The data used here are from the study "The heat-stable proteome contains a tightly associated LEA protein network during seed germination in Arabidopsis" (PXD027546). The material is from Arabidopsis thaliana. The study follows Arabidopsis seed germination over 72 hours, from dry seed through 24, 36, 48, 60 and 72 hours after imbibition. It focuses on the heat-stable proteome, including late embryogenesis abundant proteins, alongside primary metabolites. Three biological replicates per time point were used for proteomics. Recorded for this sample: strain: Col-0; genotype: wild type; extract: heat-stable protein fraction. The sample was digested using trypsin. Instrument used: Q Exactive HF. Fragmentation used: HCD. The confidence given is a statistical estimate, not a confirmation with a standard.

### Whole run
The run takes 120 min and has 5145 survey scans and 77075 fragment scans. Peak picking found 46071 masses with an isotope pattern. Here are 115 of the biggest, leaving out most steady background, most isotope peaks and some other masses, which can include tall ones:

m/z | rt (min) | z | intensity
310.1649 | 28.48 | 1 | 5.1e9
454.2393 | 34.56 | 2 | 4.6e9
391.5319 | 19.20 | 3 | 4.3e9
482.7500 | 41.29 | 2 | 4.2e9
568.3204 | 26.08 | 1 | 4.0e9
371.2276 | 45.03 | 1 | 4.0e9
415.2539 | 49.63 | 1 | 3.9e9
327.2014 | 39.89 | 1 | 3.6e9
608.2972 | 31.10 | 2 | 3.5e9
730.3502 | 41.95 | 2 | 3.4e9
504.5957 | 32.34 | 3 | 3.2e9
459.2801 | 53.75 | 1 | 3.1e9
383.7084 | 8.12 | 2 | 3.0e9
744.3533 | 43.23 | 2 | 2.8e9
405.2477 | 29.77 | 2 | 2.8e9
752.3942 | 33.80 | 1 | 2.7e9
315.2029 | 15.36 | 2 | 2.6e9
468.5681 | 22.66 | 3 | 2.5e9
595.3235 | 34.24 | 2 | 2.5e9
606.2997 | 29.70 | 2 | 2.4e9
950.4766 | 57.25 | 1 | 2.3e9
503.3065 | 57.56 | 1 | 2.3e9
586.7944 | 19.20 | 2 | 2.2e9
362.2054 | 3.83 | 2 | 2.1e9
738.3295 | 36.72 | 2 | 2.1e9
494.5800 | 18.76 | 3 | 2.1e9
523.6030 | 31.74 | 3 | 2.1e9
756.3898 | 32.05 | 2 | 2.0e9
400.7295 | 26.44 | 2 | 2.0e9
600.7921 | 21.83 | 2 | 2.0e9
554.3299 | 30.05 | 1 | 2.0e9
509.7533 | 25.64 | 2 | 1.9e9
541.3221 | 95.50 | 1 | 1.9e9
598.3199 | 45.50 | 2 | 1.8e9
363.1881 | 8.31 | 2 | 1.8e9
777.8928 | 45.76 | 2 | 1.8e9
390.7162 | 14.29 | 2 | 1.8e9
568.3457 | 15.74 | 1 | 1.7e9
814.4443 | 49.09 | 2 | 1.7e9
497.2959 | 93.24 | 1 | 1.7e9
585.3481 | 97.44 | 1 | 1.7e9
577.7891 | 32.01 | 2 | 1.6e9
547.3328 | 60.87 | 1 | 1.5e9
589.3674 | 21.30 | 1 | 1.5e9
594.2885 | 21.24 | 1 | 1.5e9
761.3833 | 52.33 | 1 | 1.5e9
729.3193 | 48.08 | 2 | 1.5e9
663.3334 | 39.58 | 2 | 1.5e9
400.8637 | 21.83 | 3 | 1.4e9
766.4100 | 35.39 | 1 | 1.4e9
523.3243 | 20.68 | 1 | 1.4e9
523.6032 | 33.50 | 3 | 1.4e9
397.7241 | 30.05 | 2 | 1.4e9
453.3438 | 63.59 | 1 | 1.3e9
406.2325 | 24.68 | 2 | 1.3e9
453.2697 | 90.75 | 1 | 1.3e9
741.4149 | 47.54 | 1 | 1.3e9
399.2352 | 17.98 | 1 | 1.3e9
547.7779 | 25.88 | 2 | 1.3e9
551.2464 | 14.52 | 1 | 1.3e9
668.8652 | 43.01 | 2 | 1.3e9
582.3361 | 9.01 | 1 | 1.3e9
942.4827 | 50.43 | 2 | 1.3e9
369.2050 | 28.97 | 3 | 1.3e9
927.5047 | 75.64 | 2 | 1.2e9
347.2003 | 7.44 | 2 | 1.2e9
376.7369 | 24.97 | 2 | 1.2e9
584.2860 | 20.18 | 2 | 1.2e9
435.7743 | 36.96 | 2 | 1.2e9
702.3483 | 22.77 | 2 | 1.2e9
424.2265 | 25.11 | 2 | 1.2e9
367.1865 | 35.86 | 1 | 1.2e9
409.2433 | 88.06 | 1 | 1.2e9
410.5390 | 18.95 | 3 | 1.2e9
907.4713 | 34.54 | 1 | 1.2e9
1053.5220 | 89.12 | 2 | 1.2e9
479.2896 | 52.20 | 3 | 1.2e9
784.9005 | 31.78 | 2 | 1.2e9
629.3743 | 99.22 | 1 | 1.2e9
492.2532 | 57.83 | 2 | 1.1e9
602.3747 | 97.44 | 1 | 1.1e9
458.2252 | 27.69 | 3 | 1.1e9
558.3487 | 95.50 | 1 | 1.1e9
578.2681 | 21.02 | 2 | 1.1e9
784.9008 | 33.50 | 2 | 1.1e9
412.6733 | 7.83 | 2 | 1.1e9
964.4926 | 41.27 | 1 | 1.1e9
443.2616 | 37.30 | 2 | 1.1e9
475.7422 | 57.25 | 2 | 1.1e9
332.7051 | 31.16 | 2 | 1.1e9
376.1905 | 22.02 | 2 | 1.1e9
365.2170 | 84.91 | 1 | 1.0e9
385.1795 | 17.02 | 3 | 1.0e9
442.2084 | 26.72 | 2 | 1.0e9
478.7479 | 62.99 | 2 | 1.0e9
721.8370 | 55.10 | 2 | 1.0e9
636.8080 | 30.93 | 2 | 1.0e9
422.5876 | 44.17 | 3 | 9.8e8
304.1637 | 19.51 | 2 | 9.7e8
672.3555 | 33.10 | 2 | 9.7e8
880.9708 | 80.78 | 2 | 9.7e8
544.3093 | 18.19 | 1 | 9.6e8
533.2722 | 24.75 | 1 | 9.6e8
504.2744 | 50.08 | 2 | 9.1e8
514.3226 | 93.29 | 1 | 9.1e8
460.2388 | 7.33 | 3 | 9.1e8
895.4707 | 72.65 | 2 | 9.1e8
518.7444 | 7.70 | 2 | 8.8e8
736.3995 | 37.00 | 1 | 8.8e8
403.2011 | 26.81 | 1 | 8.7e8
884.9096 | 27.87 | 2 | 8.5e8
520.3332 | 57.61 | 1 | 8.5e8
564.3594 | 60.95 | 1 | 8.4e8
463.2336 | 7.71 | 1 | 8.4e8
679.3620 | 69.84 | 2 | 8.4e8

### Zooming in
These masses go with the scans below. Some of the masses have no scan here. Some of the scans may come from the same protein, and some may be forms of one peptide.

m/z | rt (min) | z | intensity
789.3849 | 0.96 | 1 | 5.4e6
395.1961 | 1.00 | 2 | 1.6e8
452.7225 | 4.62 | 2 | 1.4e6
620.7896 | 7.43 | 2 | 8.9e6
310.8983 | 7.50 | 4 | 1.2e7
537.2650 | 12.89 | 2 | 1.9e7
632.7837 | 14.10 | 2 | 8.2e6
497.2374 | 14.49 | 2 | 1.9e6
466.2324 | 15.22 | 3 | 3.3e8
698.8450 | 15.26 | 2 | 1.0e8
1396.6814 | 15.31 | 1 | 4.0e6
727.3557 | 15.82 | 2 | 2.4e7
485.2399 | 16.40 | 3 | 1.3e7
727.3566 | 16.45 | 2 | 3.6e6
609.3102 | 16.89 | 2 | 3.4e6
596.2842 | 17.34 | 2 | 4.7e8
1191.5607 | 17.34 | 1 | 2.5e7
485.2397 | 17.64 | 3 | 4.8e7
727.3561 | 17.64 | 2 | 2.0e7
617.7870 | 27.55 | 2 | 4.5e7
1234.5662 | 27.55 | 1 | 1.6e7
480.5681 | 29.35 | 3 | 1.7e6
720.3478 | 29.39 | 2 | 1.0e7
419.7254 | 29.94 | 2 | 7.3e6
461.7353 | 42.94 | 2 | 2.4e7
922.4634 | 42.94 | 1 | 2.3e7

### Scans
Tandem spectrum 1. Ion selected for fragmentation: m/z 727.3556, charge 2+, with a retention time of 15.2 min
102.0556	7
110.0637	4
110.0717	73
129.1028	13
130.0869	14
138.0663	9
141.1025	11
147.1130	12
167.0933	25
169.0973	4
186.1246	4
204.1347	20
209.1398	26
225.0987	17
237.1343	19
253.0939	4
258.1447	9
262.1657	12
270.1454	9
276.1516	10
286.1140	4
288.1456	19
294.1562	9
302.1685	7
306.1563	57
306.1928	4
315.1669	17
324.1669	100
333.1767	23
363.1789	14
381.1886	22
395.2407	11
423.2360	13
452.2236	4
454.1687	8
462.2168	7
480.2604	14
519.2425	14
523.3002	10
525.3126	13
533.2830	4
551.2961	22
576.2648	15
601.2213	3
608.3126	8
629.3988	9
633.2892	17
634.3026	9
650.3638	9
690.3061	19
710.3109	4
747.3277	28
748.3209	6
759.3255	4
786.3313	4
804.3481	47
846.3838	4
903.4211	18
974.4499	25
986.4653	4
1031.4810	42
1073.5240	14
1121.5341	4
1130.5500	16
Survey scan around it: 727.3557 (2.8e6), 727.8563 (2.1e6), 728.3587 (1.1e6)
Ion assignments: 102.06 is immonium E | 110.07 is immonium H | 129.10 is y1-18 | 130.09 is y1-17 | 147.11 is y1 | 169.10 is b2-18 | 209.14 is internal HV-28 | 225.10 is internal SH | 237.13 is internal HV | 294.16 is internal HVG | 306.16 is b3-18 | 315.17 is y2-18 | 324.17 is b3 | 333.18 is y2 | 381.19 is internal SHVG | 395.24 is a4 | 423.24 is b4 | 462.22 is y3 | 480.26 is b5 | 519.24 is y4 | 523.30 is a6 | 533.28 is b6-18 | 551.30 is b6 | 576.26 is y5 | 633.29 is y6 | 634.30 is y14(2+) | 650.36 is b7 | 690.31 is y7 | 747.33 is y8 | 786.33 is y9-18 | 804.35 is y9 | 903.42 is y10 | 974.45 is y11 | 1031.48 is y12 | 1121.53 is b14 | 1130.55 is y13
First choice: VSHVGAVGGGGGGEE[Carbamidomethyl]K, likely

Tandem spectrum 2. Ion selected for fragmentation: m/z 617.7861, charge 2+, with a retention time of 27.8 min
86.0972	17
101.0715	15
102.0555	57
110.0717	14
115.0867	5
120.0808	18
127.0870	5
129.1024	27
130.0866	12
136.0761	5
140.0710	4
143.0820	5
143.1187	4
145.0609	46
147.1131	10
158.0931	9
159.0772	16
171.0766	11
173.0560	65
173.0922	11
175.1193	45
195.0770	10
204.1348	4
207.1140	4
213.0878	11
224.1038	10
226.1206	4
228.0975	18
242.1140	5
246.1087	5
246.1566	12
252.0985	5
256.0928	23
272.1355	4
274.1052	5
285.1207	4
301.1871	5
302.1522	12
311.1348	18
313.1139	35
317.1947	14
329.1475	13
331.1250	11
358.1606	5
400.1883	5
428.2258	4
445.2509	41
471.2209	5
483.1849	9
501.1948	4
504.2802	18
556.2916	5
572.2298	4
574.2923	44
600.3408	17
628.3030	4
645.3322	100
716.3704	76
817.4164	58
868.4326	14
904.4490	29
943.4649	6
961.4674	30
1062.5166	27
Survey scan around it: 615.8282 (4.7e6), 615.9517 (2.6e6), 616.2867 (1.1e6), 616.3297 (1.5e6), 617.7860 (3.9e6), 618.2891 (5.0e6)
Ion assignments: 101.07 is immonium Q | 102.06 is immonium E | 115.09 is internal AA-28 | 143.08 is internal AA | 145.06 is a1 | 158.09 is y1-17 | 159.08 is internal TG | 173.06 is b1 | 173.09 is internal TA | 175.12 is y1 | 246.11 is a2 | 246.16 is y2 | 256.09 is b2-18 | 274.11 is b2 | 311.13 is internal AEQ-18 | 313.11 is b3-18 | 317.19 is y3 | 329.15 is internal AEQ | 331.13 is b3 | 428.23 is y4-17 | 445.25 is y4 | 501.19 is b5-18 | 572.23 is b6-18 | 574.29 is y5 | 628.30 is y6-17 | 645.33 is y6 | 716.37 is y7 | 817.42 is y8 | 904.45 is y9 | 943.46 is y10-18 | 961.47 is y10 | 1062.52 is y11
First choice: [Carbamyl]-ETGSTAAEQAAR, very likely

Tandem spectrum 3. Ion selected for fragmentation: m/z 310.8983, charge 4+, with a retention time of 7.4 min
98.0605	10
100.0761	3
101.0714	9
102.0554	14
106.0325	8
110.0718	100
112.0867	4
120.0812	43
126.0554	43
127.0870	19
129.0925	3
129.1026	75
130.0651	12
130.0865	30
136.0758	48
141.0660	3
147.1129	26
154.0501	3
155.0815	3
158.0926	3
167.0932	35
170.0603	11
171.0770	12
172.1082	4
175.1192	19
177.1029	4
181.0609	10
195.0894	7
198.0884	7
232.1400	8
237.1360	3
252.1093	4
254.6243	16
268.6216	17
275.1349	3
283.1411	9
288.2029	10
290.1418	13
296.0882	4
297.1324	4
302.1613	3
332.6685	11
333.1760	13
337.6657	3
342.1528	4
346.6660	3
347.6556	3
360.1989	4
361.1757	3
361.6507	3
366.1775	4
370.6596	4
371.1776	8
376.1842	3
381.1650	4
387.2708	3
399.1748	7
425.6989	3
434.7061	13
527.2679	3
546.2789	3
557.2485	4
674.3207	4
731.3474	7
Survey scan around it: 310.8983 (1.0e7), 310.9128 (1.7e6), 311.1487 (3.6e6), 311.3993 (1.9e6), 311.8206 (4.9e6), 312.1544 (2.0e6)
Ion assignments: 102.06 is a1 | 110.07 is immonium H | 120.08 is immonium F | 129.10 is y1-18 | 130.09 is y1-17 | 147.11 is y1 | 167.09 is y3(2+) | 195.09 is internal HG | 237.14 is internal VH | 252.11 is internal H[Carbamidomethyl]G | 290.14 is y7(3+) | 333.18 is y3 | 337.67 is y5(2+) | 366.18 is y6(2+) | 371.18 is y10(3+) | 399.17 is internal GFH[Carbamidomethyl] | 425.70 is y7-18(2+) | 434.71 is y7(2+) | 674.32 is y5 | 731.35 is y6
First choice: ESGVHGFH[Carbamidomethyl]GEK, likely

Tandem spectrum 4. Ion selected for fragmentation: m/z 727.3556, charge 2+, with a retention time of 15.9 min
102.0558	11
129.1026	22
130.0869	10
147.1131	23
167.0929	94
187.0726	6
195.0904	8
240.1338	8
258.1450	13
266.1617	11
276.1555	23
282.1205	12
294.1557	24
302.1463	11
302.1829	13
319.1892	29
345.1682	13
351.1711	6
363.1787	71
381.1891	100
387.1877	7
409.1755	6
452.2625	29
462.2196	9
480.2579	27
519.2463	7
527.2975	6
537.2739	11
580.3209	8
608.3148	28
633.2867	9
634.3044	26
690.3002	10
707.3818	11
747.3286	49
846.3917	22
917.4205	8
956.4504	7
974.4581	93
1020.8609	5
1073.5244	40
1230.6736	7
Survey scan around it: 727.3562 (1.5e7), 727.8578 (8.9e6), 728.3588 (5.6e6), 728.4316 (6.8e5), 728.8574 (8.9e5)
Ion assignments: 102.06 is immonium E | 129.10 is y1-18 | 130.09 is y1-17 | 147.11 is y1 | 187.07 is internal GE | 258.15 is y2-18 | 266.16 is internal H[Carbamidomethyl]V-28 | 276.16 is y2 | 282.12 is internal SH[Carbamidomethyl] | 294.16 is internal H[Carbamidomethyl]V | 363.18 is b3-18 | 381.19 is b3 | 387.19 is y3-18 | 452.26 is a4 | 462.22 is y4 | 480.26 is b4 | 519.25 is y5 | 537.27 is b5 | 580.32 is a6 | 608.31 is b6 | 633.29 is y7 | 634.30 is y14(2+) | 690.30 is y8 | 707.38 is b7 | 747.33 is y9 | 846.39 is y10 | 917.42 is y11 | 956.45 is y12-18 | 974.46 is y12 | 1073.52 is y13
First choice: VSH[Carbamidomethyl]VGAVGGGGGGEEK, toss-up; [Carbamidomethyl]-VSHVGAVGGGGGGEEK, long shot
The doubt is over which residue is modified.

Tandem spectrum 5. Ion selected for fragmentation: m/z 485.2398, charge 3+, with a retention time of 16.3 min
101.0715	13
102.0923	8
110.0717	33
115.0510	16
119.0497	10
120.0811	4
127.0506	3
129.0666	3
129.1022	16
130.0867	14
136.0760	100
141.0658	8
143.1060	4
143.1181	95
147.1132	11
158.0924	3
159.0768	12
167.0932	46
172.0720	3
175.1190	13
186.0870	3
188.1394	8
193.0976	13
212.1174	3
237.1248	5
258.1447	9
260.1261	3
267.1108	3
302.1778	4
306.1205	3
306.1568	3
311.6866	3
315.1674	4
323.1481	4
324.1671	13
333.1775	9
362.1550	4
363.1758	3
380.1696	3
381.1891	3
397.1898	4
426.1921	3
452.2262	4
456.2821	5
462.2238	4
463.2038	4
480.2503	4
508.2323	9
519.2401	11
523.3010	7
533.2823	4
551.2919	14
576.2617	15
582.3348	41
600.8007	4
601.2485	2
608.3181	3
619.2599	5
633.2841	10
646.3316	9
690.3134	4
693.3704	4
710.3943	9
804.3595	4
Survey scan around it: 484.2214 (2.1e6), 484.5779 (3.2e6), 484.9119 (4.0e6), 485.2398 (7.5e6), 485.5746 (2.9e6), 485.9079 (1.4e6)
Ion assignments: 110.07 is immonium H | 129.10 is y1-18 | 130.09 is y1-17 | 147.11 is y1 | 167.09 is y2(2+) | 172.07 is internal GGG | 212.12 is b4(2+) | 260.13 is y4(2+) | 306.16 is b3-18 | 315.17 is y2-18 | 324.17 is b3 | 333.18 is y2 | 381.19 is internal SHVG | 462.22 is y3 | 480.25 is b5 | 519.24 is y4 | 523.30 is a6 | 533.28 is b6-18 | 551.29 is b6 | 576.26 is y5 | 633.28 is y6 | 690.31 is y7 | 804.36 is y9
First choice: VSHVGAVGGGGGGEE[Carbamidomethyl]K, very likely; VSHVGAVGGGGGGE[Carbamidomethyl]EK, long shot
The doubt is over which residue is modified.

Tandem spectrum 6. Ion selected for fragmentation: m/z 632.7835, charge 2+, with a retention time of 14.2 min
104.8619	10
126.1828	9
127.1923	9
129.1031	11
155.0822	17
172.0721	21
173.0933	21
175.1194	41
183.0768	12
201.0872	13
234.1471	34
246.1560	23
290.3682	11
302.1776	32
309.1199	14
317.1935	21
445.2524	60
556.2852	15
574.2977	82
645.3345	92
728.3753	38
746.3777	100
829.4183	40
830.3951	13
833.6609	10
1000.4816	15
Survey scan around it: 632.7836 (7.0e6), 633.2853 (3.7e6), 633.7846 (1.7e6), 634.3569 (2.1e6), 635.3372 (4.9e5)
Ion assignments: 172.07 is internal GN | 173.09 is a2 | 175.12 is y1 | 183.08 is b2-18 | 201.09 is b2 | 246.16 is y2 | 317.19 is y3 | 445.25 is y4 | 556.29 is y5-18 | 574.30 is y5 | 645.33 is y6 | 728.38 is y7-18 | 746.38 is y7 | 829.42 is y8-64 | 1000.48 is y10-64
First choice: EAGNM[Oxidation]TAEQAAR, near certain

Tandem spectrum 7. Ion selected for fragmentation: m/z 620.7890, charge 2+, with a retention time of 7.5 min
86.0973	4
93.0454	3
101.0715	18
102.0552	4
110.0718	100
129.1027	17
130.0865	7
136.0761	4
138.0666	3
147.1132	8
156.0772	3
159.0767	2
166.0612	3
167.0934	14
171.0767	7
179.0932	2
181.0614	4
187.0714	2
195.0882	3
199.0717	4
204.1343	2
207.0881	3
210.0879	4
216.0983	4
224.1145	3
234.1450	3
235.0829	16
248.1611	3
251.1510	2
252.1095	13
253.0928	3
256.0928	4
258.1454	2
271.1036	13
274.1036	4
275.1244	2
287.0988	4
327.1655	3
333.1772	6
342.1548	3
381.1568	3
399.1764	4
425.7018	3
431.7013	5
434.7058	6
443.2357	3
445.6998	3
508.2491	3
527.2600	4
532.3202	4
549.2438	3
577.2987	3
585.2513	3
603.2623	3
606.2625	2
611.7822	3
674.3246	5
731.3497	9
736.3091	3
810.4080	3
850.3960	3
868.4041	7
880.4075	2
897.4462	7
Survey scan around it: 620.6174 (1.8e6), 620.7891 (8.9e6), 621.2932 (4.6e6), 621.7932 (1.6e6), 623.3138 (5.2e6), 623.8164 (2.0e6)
Ion assignments: 102.06 is a1 | 110.07 is immonium H | 129.10 is y1-18 | 130.09 is y1-17 | 147.11 is y1 | 159.08 is internal GE-28 | 167.09 is internal HG-28 | 187.07 is internal GE | 195.09 is internal HG | 199.07 is b2-18 | 224.11 is internal H[Carbamidomethyl]G-28 | 252.11 is internal H[Carbamidomethyl]G | 256.09 is b3-18 | 258.15 is y2-18 | 274.10 is b3 | 275.12 is b6-18(2+) | 333.18 is y3 | 342.15 is internal FH[Carbamidomethyl] | 399.18 is internal GFH[Carbamidomethyl] | 425.70 is y7-18(2+) | 434.71 is y7(2+) | 445.70 is b8-18(2+) | 527.26 is y4 | 549.24 is b6-18 | 611.78 is prec-18(2+) | 674.32 is y5 | 731.35 is y6 | 850.40 is y7-18 | 868.40 is y7
First choice: ESGVHGFH[Carbamidomethyl]GEK, likely

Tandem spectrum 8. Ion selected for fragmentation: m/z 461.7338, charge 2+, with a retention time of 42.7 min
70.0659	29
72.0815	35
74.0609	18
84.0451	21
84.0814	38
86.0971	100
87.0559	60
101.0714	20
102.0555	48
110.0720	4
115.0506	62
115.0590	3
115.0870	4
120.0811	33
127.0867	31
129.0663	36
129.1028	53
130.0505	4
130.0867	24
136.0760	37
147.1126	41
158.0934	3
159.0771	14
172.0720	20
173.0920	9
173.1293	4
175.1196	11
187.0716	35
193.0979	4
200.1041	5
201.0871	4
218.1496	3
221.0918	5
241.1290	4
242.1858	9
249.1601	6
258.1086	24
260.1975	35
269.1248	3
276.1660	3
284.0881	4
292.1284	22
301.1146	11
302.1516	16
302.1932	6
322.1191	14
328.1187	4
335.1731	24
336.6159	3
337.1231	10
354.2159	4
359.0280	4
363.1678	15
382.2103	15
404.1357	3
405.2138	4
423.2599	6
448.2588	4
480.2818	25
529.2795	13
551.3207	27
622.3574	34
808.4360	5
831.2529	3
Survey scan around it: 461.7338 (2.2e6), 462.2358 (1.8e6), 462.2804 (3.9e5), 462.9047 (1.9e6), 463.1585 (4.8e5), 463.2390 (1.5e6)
Ion assignments: 84.05 is immonium E-18 | 84.08 is immonium K-17 | 86.10 is immonium L/I | 87.06 is a1 | 101.07 is internal AG-28 | 102.06 is immonium E | 115.05 is b1 | 129.07 is internal AG | 129.10 is y1-18 | 130.09 is y1-17 | 136.08 is immonium Y | 147.11 is y1 | 159.08 is internal GE-28 | 172.07 is b2 | 173.09 is internal EA-28 | 187.07 is internal GE | 193.10 is internal GY-28 | 200.10 is internal AAG | 201.09 is internal EA | 221.09 is internal GY | 242.19 is y2-18 | 258.11 is internal GEA | 260.20 is y2 | 276.17 is y5(2+) | 292.13 is internal AGY | 301.11 is b3 | 363.17 is internal AAGY | 405.21 is internal AGYI | 423.26 is y3 | 480.28 is y4 | 551.32 is y5 | 622.36 is y6
First choice: [Carbamyl]-AGEAAGYIK, very likely

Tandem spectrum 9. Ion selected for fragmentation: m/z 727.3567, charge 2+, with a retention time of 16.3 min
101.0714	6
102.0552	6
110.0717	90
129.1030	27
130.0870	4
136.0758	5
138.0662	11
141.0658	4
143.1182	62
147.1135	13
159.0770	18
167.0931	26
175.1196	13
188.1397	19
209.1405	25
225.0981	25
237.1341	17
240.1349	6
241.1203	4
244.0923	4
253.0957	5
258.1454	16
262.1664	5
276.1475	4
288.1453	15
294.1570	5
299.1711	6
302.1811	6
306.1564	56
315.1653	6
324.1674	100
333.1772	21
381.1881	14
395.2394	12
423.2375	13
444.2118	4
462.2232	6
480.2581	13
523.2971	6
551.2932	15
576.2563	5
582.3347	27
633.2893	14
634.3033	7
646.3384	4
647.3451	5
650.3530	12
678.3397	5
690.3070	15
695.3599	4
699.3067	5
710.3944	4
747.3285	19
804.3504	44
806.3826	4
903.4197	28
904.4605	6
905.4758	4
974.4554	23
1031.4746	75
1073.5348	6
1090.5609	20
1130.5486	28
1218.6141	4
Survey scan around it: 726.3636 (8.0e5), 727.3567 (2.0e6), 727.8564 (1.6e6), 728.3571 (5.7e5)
Same neutral mass as scan 5, in a different charge state and at about the same time. The peaks in common include that scan's b6, y1, y2, y3, y5, y6, y7 and y9.
Ion assignments: 102.06 is immonium E | 110.07 is immonium H | 129.10 is y1-18 | 130.09 is y1-17 | 147.11 is y1 | 209.14 is internal HV-28 | 225.10 is internal SH | 237.13 is internal HV | 244.09 is internal GGE | 294.16 is internal HVG | 306.16 is b3-18 | 315.17 is y2-18 | 324.17 is b3 | 333.18 is y2 | 381.19 is internal SHVG | 395.24 is a4 | 423.24 is b4 | 444.21 is y3-18 | 462.22 is y3 | 480.26 is b5 | 523.30 is a6 | 551.29 is b6 | 576.26 is y5 | 633.29 is y6 | 634.30 is y14(2+) | 690.31 is y7 | 747.33 is y8 | 804.35 is y9 | 903.42 is y10 | 974.46 is y11 | 1031.47 is y12 | 1130.55 is y13
First choice: VSHVGAVGGGGGGEE[Carbamidomethyl]K, very likely

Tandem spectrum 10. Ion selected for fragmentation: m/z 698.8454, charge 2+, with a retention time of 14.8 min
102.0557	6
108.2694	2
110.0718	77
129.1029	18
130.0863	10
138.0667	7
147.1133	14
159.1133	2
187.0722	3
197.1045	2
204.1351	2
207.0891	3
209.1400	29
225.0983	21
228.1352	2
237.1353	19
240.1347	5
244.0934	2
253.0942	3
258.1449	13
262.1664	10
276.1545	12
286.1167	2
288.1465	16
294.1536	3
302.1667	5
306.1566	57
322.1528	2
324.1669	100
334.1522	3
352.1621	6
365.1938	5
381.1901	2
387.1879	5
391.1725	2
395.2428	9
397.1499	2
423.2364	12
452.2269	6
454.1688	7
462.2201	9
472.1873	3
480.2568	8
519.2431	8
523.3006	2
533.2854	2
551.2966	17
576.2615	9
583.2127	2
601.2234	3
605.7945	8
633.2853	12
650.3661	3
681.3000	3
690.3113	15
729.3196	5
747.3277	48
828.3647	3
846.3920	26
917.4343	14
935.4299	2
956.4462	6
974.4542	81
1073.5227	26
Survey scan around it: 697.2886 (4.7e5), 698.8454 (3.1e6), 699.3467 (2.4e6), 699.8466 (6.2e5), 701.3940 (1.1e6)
Against scan 5, the neutral mass is about 57.02 Da lighter. Recurring here: scan 5's b3, b5, b6 and y1. Shifted by that mass: that scan's y2 to 276.15, y4 to 462.22, y5 to 519.24, y6 to 576.26, y7 to 633.29.
Ion assignments: 102.06 is immonium E | 110.07 is immonium H | 129.10 is y1-18 | 130.09 is y1-17 | 147.11 is y1 | 159.11 is a2 | 187.07 is internal GE | 197.10 is internal SH-28 | 207.09 is internal SH-18 | 209.14 is internal HV-28 | 225.10 is internal SH | 228.14 is internal VGA | 237.14 is internal HV | 244.09 is internal GGE | 258.14 is y2-18 | 276.15 is y2 | 306.16 is b3-18 | 324.17 is b3 | 365.19 is internal HVGA | 381.19 is internal SHVG | 387.19 is y3-18 | 395.24 is a4 | 423.24 is b4 | 462.22 is y4 | 480.26 is b5 | 519.24 is y5 | 523.30 is a6 | 533.29 is b6-18 | 551.30 is b6 | 576.26 is y6 | 605.79 is y14(2+) | 633.29 is y7 | 650.37 is b7 | 690.31 is y8 | 729.32 is y9-18 | 747.33 is y9 | 846.39 is y10 | 917.43 is y11 | 956.45 is y12-18 | 974.45 is y12 | 1073.52 is y13
First choice: VSHVGAVGGGGGGEEK, near certain

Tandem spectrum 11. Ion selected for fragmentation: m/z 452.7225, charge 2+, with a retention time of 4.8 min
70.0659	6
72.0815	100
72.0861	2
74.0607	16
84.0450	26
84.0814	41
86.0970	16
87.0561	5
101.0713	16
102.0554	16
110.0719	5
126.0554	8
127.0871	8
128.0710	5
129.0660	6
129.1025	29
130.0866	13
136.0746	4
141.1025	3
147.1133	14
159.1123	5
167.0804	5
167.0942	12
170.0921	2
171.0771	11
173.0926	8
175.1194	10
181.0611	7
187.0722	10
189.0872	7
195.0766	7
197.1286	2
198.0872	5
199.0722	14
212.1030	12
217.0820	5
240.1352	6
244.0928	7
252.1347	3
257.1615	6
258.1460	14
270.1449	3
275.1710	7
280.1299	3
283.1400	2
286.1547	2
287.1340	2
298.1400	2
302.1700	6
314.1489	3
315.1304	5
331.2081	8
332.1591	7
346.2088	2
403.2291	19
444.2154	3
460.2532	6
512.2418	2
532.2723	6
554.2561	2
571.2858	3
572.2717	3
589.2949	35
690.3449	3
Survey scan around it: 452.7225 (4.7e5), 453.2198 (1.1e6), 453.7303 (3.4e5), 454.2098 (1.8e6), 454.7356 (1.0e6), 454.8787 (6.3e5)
Ion assignments: 72.08 is immonium V | 84.05 is immonium E-18 | 84.08 is immonium K-17 | 101.07 is immonium Q | 102.06 is a1 | 129.07 is internal GA | 129.10 is y1-18 | 130.09 is y1-17 | 147.11 is y1 | 187.07 is internal GE | 189.09 is a2 | 199.07 is b2-18 | 217.08 is b2 | 244.09 is internal GEG | 257.16 is y2-18 | 258.15 is y2-17 | 275.17 is y2 | 298.14 is b3-18 | 315.13 is internal GEGA | 346.21 is y3 | 403.23 is y4 | 532.27 is y5 | 571.29 is y6-18 | 572.27 is y6-17 | 589.29 is y6
First choice: ESVGEGAQK, near certain

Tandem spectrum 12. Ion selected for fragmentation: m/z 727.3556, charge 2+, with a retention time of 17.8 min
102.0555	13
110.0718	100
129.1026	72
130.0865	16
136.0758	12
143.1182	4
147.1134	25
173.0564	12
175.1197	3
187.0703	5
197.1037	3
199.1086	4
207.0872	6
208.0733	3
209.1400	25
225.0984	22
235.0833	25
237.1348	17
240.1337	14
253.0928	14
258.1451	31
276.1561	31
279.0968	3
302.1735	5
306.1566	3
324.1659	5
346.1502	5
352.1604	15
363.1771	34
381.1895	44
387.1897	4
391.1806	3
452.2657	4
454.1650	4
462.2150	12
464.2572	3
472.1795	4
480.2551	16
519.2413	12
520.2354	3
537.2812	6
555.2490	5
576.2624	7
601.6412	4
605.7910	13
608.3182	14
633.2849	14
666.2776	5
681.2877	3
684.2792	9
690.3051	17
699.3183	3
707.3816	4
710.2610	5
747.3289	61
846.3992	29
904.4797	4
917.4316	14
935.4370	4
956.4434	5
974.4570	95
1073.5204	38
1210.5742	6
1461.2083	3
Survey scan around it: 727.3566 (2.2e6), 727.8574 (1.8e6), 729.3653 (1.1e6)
Compared with scan 10, this peptide measures about 57.02 Da heavier. The peaks in common include scan 10's y7, y8, y9, y10, y11, y12, y13 and y14(2+). Moved by the same mass: that scan's b3 to 381.19, b4 to 480.26, b5 to 537.28, b6 to 608.32, b7 to 707.38.
Ion assignments: 102.06 is immonium E | 110.07 is immonium H | 129.10 is a1 | 130.09 is y1-17 | 147.11 is y1 | 187.07 is internal GE | 197.10 is internal SH-28 | 207.09 is internal SH-18 | 209.14 is internal HV-28 | 225.10 is internal SH | 237.13 is internal HV | 258.15 is y2-18 | 276.16 is y2 | 306.16 is internal SHV-18 | 324.17 is internal SHV | 363.18 is b3-18 | 381.19 is b3 | 387.19 is y3-18 | 462.22 is y4 | 480.26 is b4 | 519.24 is y5 | 537.28 is b5 | 576.26 is y6 | 605.79 is y14(2+) | 608.32 is b6 | 633.28 is y7 | 690.31 is y8 | 707.38 is b7 | 747.33 is y9 | 846.40 is y10 | 917.43 is y11 | 956.44 is y12-18 | 974.46 is y12 | 1073.52 is y13 | 1210.57 is y14
First choice: [Carbamidomethyl]-VSHVGAVGGGGGGEEK, likely

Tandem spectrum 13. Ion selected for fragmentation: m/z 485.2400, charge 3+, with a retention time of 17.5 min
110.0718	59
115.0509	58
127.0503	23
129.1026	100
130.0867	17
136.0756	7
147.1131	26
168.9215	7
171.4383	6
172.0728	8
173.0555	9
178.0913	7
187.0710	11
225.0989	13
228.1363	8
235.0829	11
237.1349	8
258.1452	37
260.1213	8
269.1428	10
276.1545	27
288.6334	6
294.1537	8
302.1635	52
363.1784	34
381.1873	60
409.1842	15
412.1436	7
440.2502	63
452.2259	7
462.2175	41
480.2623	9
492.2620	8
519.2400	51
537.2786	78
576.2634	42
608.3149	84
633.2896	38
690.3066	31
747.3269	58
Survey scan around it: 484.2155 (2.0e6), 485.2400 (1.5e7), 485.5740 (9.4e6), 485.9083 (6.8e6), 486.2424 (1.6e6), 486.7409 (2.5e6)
Against scan 10, this peptide measures about 57.02 Da heavier. Shared peaks include scan 10's y1, y2, y4, y5, y6, y7, y8 and y9. Moved by the same mass: scan 10's b3 to 381.19, b4 to 480.26, b5 to 537.28, b6 to 608.31.
Ion assignments: 110.07 is immonium H | 115.05 is internal GG | 129.10 is a1 | 130.09 is y1-17 | 147.11 is y1 | 172.07 is internal GGG | 187.07 is internal GE | 225.10 is internal SH | 228.14 is internal VGA | 237.13 is internal HV | 258.15 is y2-18 | 260.12 is y5(2+) | 269.14 is b5(2+) | 276.15 is y2 | 288.63 is y6(2+) | 294.15 is internal HVG | 363.18 is b3-18 | 381.19 is b3 | 462.22 is y4 | 480.26 is b4 | 519.24 is y5 | 537.28 is b5 | 576.26 is y6 | 608.31 is b6 | 633.29 is y7 | 690.31 is y8 | 747.33 is y9
First choice: [Carbamidomethyl]-VSHVGAVGGGGGGEEK, likely; VSH[Carbamidomethyl]VGAVGGGGGGEEK, long shot
The doubt is over which residue is modified.

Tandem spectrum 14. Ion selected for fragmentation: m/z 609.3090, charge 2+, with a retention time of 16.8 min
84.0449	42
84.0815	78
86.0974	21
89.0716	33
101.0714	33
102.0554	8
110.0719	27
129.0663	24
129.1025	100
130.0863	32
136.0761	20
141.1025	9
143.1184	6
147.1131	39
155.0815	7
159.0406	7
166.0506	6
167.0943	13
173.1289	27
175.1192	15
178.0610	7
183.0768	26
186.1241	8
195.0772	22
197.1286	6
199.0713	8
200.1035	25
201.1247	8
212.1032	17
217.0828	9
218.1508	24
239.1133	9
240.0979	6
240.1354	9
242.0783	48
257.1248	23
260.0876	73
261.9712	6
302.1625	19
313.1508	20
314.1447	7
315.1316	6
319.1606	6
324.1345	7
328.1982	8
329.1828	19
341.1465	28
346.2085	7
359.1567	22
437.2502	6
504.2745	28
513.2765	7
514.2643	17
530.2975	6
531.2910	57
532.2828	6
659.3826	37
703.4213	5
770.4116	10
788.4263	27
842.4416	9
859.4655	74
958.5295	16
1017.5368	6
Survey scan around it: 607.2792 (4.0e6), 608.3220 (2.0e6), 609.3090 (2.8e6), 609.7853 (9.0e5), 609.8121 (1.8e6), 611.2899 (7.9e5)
Ion assignments: 84.04 is immonium E-18 | 84.08 is immonium K-17 | 101.07 is immonium Q | 102.06 is immonium E | 129.10 is y1-18 | 130.09 is y1-17 | 147.11 is y1 | 159.04 is b1 | 186.12 is internal KG | 200.10 is internal QA | 201.12 is y2-17 | 218.15 is y2 | 242.08 is b2-18 | 257.12 is internal QQ | 260.09 is b2 | 314.14 is internal GQQ | 328.20 is y3-18 | 329.18 is y3-17 | 341.15 is b3-18 | 346.21 is y3 | 359.16 is b3 | 514.26 is y5-17 | 530.30 is y10(2+) | 531.29 is y5 | 659.38 is y6 | 770.41 is y7-18 | 788.43 is y7 | 842.44 is y8-17 | 859.47 is y8 | 958.53 is y9
First choice: [Carbamyl]-DTVAEKGQQAK, very likely

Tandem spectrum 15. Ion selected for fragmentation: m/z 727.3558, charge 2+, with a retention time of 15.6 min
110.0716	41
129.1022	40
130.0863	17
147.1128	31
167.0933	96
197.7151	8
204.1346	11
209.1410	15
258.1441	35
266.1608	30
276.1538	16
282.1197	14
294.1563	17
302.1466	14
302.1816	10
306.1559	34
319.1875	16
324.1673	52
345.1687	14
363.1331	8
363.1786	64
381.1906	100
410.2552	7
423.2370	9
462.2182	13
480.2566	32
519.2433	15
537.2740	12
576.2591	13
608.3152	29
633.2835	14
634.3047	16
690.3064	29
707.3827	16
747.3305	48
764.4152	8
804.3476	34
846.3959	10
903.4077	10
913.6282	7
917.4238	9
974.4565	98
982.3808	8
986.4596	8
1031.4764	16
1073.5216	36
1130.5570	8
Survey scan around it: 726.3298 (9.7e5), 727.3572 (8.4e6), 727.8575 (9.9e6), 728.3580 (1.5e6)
Compared with scan 10, the neutral mass is about 57.02 Da heavier. Recurring here: scan 10's y6, y7, y8, y9, y10, y11, y12 and y13. Moved by the same mass: that scan's b3 to 381.19, b4 to 480.26, b5 to 537.27, b6 to 608.32, b7 to 707.38.
Ion assignments: 110.07 is immonium H | 129.10 is y1-18 | 130.09 is y1-17 | 147.11 is y1 | 258.14 is y2-18 | 266.16 is internal H[Carbamidomethyl]V-28 | 276.15 is y2 | 282.12 is internal SH[Carbamidomethyl] | 294.16 is internal H[Carbamidomethyl]V | 363.18 is b3-18 | 381.19 is b3 | 462.22 is y4 | 480.26 is b4 | 519.24 is y5 | 537.27 is b5 | 576.26 is y6 | 608.32 is b6 | 633.28 is y7 | 634.30 is y14(2+) | 690.31 is y8 | 707.38 is b7 | 747.33 is y9 | 764.42 is b8 | 846.40 is y10 | 917.42 is y11 | 974.46 is y12 | 1073.52 is y13
First choice: VSH[Carbamidomethyl]VGAVGGGGGGEEK, toss-up; [Carbamidomethyl]-VSHVGAVGGGGGGEEK, long shot
The doubt is over which residue is modified.

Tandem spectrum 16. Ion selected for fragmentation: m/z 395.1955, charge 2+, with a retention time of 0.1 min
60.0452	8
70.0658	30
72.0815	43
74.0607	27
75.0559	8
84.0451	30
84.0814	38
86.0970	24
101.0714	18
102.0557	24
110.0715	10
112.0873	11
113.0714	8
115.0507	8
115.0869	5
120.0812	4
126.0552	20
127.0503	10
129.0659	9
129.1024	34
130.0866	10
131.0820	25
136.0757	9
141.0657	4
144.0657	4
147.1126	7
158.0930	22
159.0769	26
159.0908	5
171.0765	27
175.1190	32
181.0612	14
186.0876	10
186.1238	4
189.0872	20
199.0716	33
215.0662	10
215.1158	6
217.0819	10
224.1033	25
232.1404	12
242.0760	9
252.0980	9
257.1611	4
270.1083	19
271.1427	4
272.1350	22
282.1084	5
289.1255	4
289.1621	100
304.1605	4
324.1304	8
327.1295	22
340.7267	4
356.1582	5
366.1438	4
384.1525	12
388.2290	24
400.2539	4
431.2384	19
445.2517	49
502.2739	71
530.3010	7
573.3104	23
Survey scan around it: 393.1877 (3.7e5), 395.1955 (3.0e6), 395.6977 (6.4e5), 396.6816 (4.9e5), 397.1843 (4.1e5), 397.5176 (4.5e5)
Ion assignments: 60.05 is immonium S | 72.08 is immonium V | 84.05 is immonium E-18 | 101.07 is internal AG-28 | 102.06 is a1 | 112.09 is immonium R-17 | 115.05 is internal GG | 129.07 is internal AG | 131.08 is internal SA-28 | 141.07 is internal SA-18 | 158.09 is y1-17 | 159.08 is internal SA | 175.12 is y1 | 186.09 is internal AGG | 189.09 is a2 | 199.07 is b2-18 | 215.12 is y2-17 | 217.08 is b2 | 232.14 is y2 | 270.11 is b3-18 | 271.14 is internal GGVG | 272.14 is y3-17 | 289.16 is y3 | 327.13 is b4-18 | 384.15 is b5-18 | 388.23 is y4 | 445.25 is y5 | 502.27 is y6 | 573.31 is y7
First choice: ESAGGVGGR, near certain

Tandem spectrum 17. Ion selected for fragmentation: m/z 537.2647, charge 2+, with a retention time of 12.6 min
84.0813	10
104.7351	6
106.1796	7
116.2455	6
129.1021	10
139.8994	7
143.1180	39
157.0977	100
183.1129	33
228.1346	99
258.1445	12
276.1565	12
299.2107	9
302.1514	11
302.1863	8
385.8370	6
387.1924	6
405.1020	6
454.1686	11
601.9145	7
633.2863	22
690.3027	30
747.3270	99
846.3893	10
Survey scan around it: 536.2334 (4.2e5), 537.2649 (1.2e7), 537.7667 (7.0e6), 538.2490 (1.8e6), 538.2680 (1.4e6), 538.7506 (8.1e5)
Compared with scan 10, this peptide measures about 323.16 Da lighter. Recurring here: that scan's y2, y7, y8, y9 and y10. Shifted by that mass: that scan's b5 to 157.10 (b2 here), b6 to 228.13 (b3 here).
Ion assignments: 84.08 is immonium K-17 | 129.10 is a2 | 157.10 is b2 | 228.13 is b3 | 258.14 is y2-18 | 276.16 is y2 | 387.19 is y3-18 | 633.29 is y7 | 690.30 is y8 | 747.33 is y9 | 846.39 is y10
First choice: VGAVGGGGGGEEK, near certain

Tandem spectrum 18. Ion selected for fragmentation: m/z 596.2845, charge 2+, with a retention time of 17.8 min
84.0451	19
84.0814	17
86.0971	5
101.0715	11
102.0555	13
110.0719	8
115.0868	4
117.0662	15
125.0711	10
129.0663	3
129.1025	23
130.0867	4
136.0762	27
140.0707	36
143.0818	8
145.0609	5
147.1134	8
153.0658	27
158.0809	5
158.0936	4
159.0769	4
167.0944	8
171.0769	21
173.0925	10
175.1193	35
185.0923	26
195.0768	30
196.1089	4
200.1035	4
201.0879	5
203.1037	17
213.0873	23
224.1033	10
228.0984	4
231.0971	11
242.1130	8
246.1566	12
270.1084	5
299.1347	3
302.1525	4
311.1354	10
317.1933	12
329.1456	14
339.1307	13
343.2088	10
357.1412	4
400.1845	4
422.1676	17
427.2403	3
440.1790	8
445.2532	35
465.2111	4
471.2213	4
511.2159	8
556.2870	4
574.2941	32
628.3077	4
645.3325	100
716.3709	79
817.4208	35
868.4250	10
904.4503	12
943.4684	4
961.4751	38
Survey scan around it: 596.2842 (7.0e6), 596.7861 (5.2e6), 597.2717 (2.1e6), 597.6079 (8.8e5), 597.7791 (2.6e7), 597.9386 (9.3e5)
Relative to scan 2, the neutral mass is about 43.00 Da lighter. Recurring here: scan 2's y3, y4, y5, y6, y7, y8, y9 and y10. Moved by the same mass: that scan's b2 to 231.10.
Ion assignments: 84.05 is immonium E-18 | 101.07 is immonium Q | 102.06 is a1 | 115.09 is internal AA-28 | 117.07 is internal GS-28 | 143.08 is internal AA | 145.06 is internal GS | 158.09 is y1-17 | 159.08 is internal TG | 173.09 is internal TA | 175.12 is y1 | 200.10 is internal QA | 201.09 is internal AE | 203.10 is a2 | 213.09 is b2-18 | 231.10 is b2 | 246.16 is y2 | 270.11 is b3-18 | 311.14 is internal AEQ-18 | 317.19 is y3 | 329.15 is internal AEQ | 357.14 is b4-18 | 400.18 is internal AAEQ | 427.24 is y4-18 | 445.25 is y4 | 556.29 is y5-18 | 574.29 is y5 | 628.31 is y6-17 | 645.33 is y6 | 716.37 is y7 | 817.42 is y8 | 904.45 is y9 | 943.47 is y10-18 | 961.48 is y10
First choice: ETGSTAAEQAAR, near certain

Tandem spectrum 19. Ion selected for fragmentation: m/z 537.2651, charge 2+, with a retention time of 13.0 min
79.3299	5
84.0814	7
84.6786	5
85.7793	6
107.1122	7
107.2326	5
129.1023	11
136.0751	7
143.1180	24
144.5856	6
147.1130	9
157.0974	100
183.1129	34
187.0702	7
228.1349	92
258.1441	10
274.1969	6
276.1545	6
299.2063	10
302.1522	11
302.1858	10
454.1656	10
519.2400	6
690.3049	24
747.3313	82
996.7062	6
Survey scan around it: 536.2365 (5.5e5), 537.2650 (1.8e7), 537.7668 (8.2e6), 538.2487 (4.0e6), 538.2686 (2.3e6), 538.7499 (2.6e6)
Same precursor as scan 17 and at about the same time. The peaks in common include scan 17's b2, b3, y2, y8 and y9.
Ion assignments: 84.08 is immonium K-17 | 129.10 is a2 | 147.11 is y1 | 157.10 is b2 | 187.07 is internal GE | 228.13 is b3 | 258.14 is y2-18 | 276.15 is y2 | 519.24 is y5 | 690.30 is y8 | 747.33 is y9
First choice: VGAVGGGGGGEEK, near certain

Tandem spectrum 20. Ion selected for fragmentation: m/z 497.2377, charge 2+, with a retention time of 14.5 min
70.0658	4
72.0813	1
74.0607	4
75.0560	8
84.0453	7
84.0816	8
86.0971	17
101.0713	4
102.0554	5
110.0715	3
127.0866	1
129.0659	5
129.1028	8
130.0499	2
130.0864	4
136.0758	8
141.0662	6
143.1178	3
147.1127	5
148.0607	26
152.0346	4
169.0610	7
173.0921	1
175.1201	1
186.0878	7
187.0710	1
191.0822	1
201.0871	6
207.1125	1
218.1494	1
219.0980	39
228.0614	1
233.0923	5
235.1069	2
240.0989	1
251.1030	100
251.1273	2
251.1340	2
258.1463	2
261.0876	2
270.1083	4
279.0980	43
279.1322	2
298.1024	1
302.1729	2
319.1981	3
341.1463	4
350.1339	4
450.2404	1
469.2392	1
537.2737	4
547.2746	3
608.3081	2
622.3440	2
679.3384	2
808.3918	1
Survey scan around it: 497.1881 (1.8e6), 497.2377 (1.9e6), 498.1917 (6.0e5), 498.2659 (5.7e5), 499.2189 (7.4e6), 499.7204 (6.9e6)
Ion assignments: 74.06 is immonium T | 84.05 is immonium E-18 | 84.08 is immonium K-17 | 101.07 is immonium Q | 102.06 is immonium E | 129.10 is y1-18 | 130.09 is y1-17 | 147.11 is y1 | 169.06 is b2-17 | 186.09 is b2 | 218.15 is y2 | 298.10 is b3-17 | 302.17 is y3-17 | 319.20 is y3 | 450.24 is y4 | 537.27 is y5 | 608.31 is y6 | 679.34 is y7 | 808.39 is y8
First choice: GQEAASMTAK, very likely

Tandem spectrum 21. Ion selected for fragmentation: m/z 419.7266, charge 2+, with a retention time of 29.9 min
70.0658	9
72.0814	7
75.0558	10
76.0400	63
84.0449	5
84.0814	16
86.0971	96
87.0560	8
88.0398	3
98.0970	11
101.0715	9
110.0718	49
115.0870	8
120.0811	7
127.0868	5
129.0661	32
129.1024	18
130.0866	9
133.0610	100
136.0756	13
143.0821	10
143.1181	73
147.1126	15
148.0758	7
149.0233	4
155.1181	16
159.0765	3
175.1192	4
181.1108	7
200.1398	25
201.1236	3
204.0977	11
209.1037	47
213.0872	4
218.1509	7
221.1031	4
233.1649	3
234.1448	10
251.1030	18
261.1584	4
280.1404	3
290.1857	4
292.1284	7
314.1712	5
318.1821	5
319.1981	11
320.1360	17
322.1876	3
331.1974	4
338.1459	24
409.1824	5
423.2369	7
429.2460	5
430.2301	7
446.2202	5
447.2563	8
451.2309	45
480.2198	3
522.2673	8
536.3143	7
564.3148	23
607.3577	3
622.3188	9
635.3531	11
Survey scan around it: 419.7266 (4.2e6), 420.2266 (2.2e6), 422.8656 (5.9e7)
Ion assignments: 76.04 is y1 | 84.04 is immonium E-18 | 86.10 is immonium L/I | 101.07 is internal AG-28 | 110.07 is immonium H | 115.09 is internal AA-28 | 129.07 is internal AG | 133.06 is y2 | 143.08 is internal AA | 181.11 is a2 | 204.10 is y3 | 209.10 is b2 | 314.17 is internal AEL | 318.18 is b6(2+) | 320.14 is b3-18 | 338.15 is b3 | 423.24 is a4 | 451.23 is b4 | 564.31 is b5 | 607.36 is a6 | 635.35 is b6
First choice: HAELLAAGG, near certain

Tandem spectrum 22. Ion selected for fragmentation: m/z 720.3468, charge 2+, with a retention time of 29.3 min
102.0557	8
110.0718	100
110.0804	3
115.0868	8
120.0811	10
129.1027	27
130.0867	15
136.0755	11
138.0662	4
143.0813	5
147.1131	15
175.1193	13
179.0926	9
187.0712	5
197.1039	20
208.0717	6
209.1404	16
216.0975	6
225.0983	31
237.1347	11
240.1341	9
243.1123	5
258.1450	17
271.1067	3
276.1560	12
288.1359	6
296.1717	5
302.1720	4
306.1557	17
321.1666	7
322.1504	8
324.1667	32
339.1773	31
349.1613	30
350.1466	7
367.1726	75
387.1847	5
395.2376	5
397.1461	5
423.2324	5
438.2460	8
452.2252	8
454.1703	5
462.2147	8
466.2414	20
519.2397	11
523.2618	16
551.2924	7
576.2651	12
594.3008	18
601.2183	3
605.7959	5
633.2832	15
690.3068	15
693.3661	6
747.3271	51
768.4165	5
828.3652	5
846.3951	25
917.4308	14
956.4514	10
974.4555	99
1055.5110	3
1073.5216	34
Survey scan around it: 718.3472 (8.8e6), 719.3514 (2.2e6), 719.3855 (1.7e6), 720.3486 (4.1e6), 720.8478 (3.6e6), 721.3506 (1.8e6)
Relative to scan 10, this peptide measures about 43.00 Da heavier. The peaks in common include that scan's y7, y8, y9, y10, y11, y12, y13 and y14(2+). Moved by the same mass: scan 10's b3 to 367.17, b4 to 466.24, b5 to 523.26, b6 to 594.30, b7 to 693.37.
Ion assignments: 102.06 is immonium E | 110.07 is immonium H | 115.09 is a1 | 129.10 is y1-18 | 130.09 is y1-17 | 143.08 is b1 | 147.11 is y1 | 187.07 is internal GE | 197.10 is internal SH-28 | 209.14 is internal HV-28 | 225.10 is internal SH | 237.13 is internal HV | 258.15 is y2-18 | 276.16 is y2 | 306.16 is internal SHV-18 | 324.17 is internal SHV | 339.18 is a3 | 349.16 is b3-18 | 367.17 is b3 | 387.18 is y3-18 | 438.25 is a4 | 452.23 is b11-18(2+) | 462.21 is y4 | 466.24 is b4 | 519.24 is y5 | 523.26 is b5 | 576.27 is y6 | 594.30 is b6 | 605.80 is y14(2+) | 633.28 is y7 | 690.31 is y8 | 693.37 is b7 | 747.33 is y9 | 846.40 is y10 | 917.43 is y11 | 956.45 is y12-18 | 974.46 is y12 | 1055.51 is y13-18 | 1073.52 is y13
First choice: [Carbamyl]-VSHVGAVGGGGGGEEK, very likely

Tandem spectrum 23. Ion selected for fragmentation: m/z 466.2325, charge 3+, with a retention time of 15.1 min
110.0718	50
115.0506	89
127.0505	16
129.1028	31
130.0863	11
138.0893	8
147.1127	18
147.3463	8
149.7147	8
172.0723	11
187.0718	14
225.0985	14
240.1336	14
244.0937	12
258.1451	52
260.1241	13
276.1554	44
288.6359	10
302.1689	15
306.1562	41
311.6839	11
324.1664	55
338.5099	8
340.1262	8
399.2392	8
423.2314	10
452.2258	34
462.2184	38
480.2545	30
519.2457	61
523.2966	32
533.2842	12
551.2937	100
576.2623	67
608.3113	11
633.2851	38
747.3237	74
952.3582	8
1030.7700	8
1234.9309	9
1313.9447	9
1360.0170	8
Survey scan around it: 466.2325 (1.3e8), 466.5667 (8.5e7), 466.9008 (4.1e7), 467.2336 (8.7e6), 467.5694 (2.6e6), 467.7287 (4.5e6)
The same neutral mass as scan 10, in a different charge state and at about the same time. Recurring here: scan 10's b6, y1, y2, y4, y5, y6, y7 and y9.
Ion assignments: 110.07 is immonium H | 115.05 is internal GG | 129.10 is y1-18 | 130.09 is y1-17 | 147.11 is y1 | 172.07 is internal GGG | 187.07 is internal GE | 225.10 is internal SH | 244.09 is internal GGE | 258.15 is y2-18 | 260.12 is y5(2+) | 276.16 is y2 | 288.64 is y6(2+) | 306.16 is b3-18 | 324.17 is b3 | 423.23 is b4 | 462.22 is y4 | 480.25 is b5 | 519.25 is y5 | 523.30 is a6 | 533.28 is b6-18 | 551.29 is b6 | 576.26 is y6 | 633.29 is y7 | 747.32 is y9
First choice: VSHVGAVGGGGGGEEK, near certain

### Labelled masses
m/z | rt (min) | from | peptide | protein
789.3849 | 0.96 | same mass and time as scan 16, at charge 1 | ESAGGVGGR | hypothetical protein (A0A7G2EGW6)
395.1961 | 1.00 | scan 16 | ESAGGVGGR | hypothetical protein (A0A7G2EGW6)
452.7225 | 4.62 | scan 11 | ESVGEGAQK | hypothetical protein (A0A7G2EGW6)
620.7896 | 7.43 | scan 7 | ESGVHGFH[Carbamidomethyl]GEK (uncertain) | hypothetical protein (A0A7G2EGW6), if the peptide is right
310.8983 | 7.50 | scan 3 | ESGVHGFH[Carbamidomethyl]GEK (uncertain) | hypothetical protein (A0A7G2EGW6), if the peptide is right
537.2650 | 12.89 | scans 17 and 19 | VGAVGGGGGGEEK | hypothetical protein (A0A7G2EGW6)
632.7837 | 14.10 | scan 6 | EAGNM[Oxidation]TAEQAAR | hypothetical protein (A0A7G2EGW6)
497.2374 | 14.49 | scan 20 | GQEAASMTAK | hypothetical protein (A0A7G2EGW6)
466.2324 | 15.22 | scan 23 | VSHVGAVGGGGGGEEK | hypothetical protein (A0A7G2EGW6)
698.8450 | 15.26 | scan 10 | VSHVGAVGGGGGGEEK | hypothetical protein (A0A7G2EGW6)
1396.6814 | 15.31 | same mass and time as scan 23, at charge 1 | VSHVGAVGGGGGGEEK | hypothetical protein (A0A7G2EGW6)
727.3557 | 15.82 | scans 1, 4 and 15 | VSHVGAVGGGGGGEE[Carbamidomethyl]K (uncertain) | hypothetical protein (A0A7G2EGW6), if the peptide is right
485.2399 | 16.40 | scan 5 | VSHVGAVGGGGGGEE[Carbamidomethyl]K (site uncertain) | hypothetical protein (A0A7G2EGW6)
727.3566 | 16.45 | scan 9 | VSHVGAVGGGGGGEE[Carbamidomethyl]K | hypothetical protein (A0A7G2EGW6)
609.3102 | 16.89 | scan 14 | [Carbamyl]-DTVAEKGQQAK | hypothetical protein (A0A7G2EGW6)
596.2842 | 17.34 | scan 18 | ETGSTAAEQAAR | hypothetical protein (A0A7G2EGW6)
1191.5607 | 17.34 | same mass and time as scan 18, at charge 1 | ETGSTAAEQAAR | hypothetical protein (A0A7G2EGW6)
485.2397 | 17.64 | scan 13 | [Carbamidomethyl]-VSHVGAVGGGGGGEEK (uncertain) | hypothetical protein (A0A7G2EGW6), if the peptide is right
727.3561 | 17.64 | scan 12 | [Carbamidomethyl]-VSHVGAVGGGGGGEEK (uncertain) | hypothetical protein (A0A7G2EGW6), if the peptide is right
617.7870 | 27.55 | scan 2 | [Carbamyl]-ETGSTAAEQAAR | hypothetical protein (A0A7G2EGW6)
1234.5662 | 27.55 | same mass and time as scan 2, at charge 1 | [Carbamyl]-ETGSTAAEQAAR | hypothetical protein (A0A7G2EGW6)
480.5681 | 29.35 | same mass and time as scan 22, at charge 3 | [Carbamyl]-VSHVGAVGGGGGGEEK | hypothetical protein (A0A7G2EGW6)
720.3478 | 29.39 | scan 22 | [Carbamyl]-VSHVGAVGGGGGGEEK | hypothetical protein (A0A7G2EGW6)
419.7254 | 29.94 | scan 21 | HAELLAAGG | hypothetical protein (A0A7G2EGW6)
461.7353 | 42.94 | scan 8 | [Carbamyl]-AGEAAGYIK | hypothetical protein (A0A7G2EGW6)
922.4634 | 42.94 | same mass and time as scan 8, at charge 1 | [Carbamyl]-AGEAAGYIK | hypothetical protein (A0A7G2EGW6)

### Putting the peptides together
- Scans 2, 5, 6, 8, 9, 10, 11, 14, 16, 17, 18, 19, 20, 21, 22 and 23: 10 peptides of hypothetical protein (AT9943_LOCUS9247, A0A7G2EGW6). These scans cover residues 492-507, 521-529, 539-547, 551-570, 592-603, 632-643, 685-694 and 703-711 of its 957 residues. Scans 1, 3, 4, 7, 12, 13 and 15 may belong here too.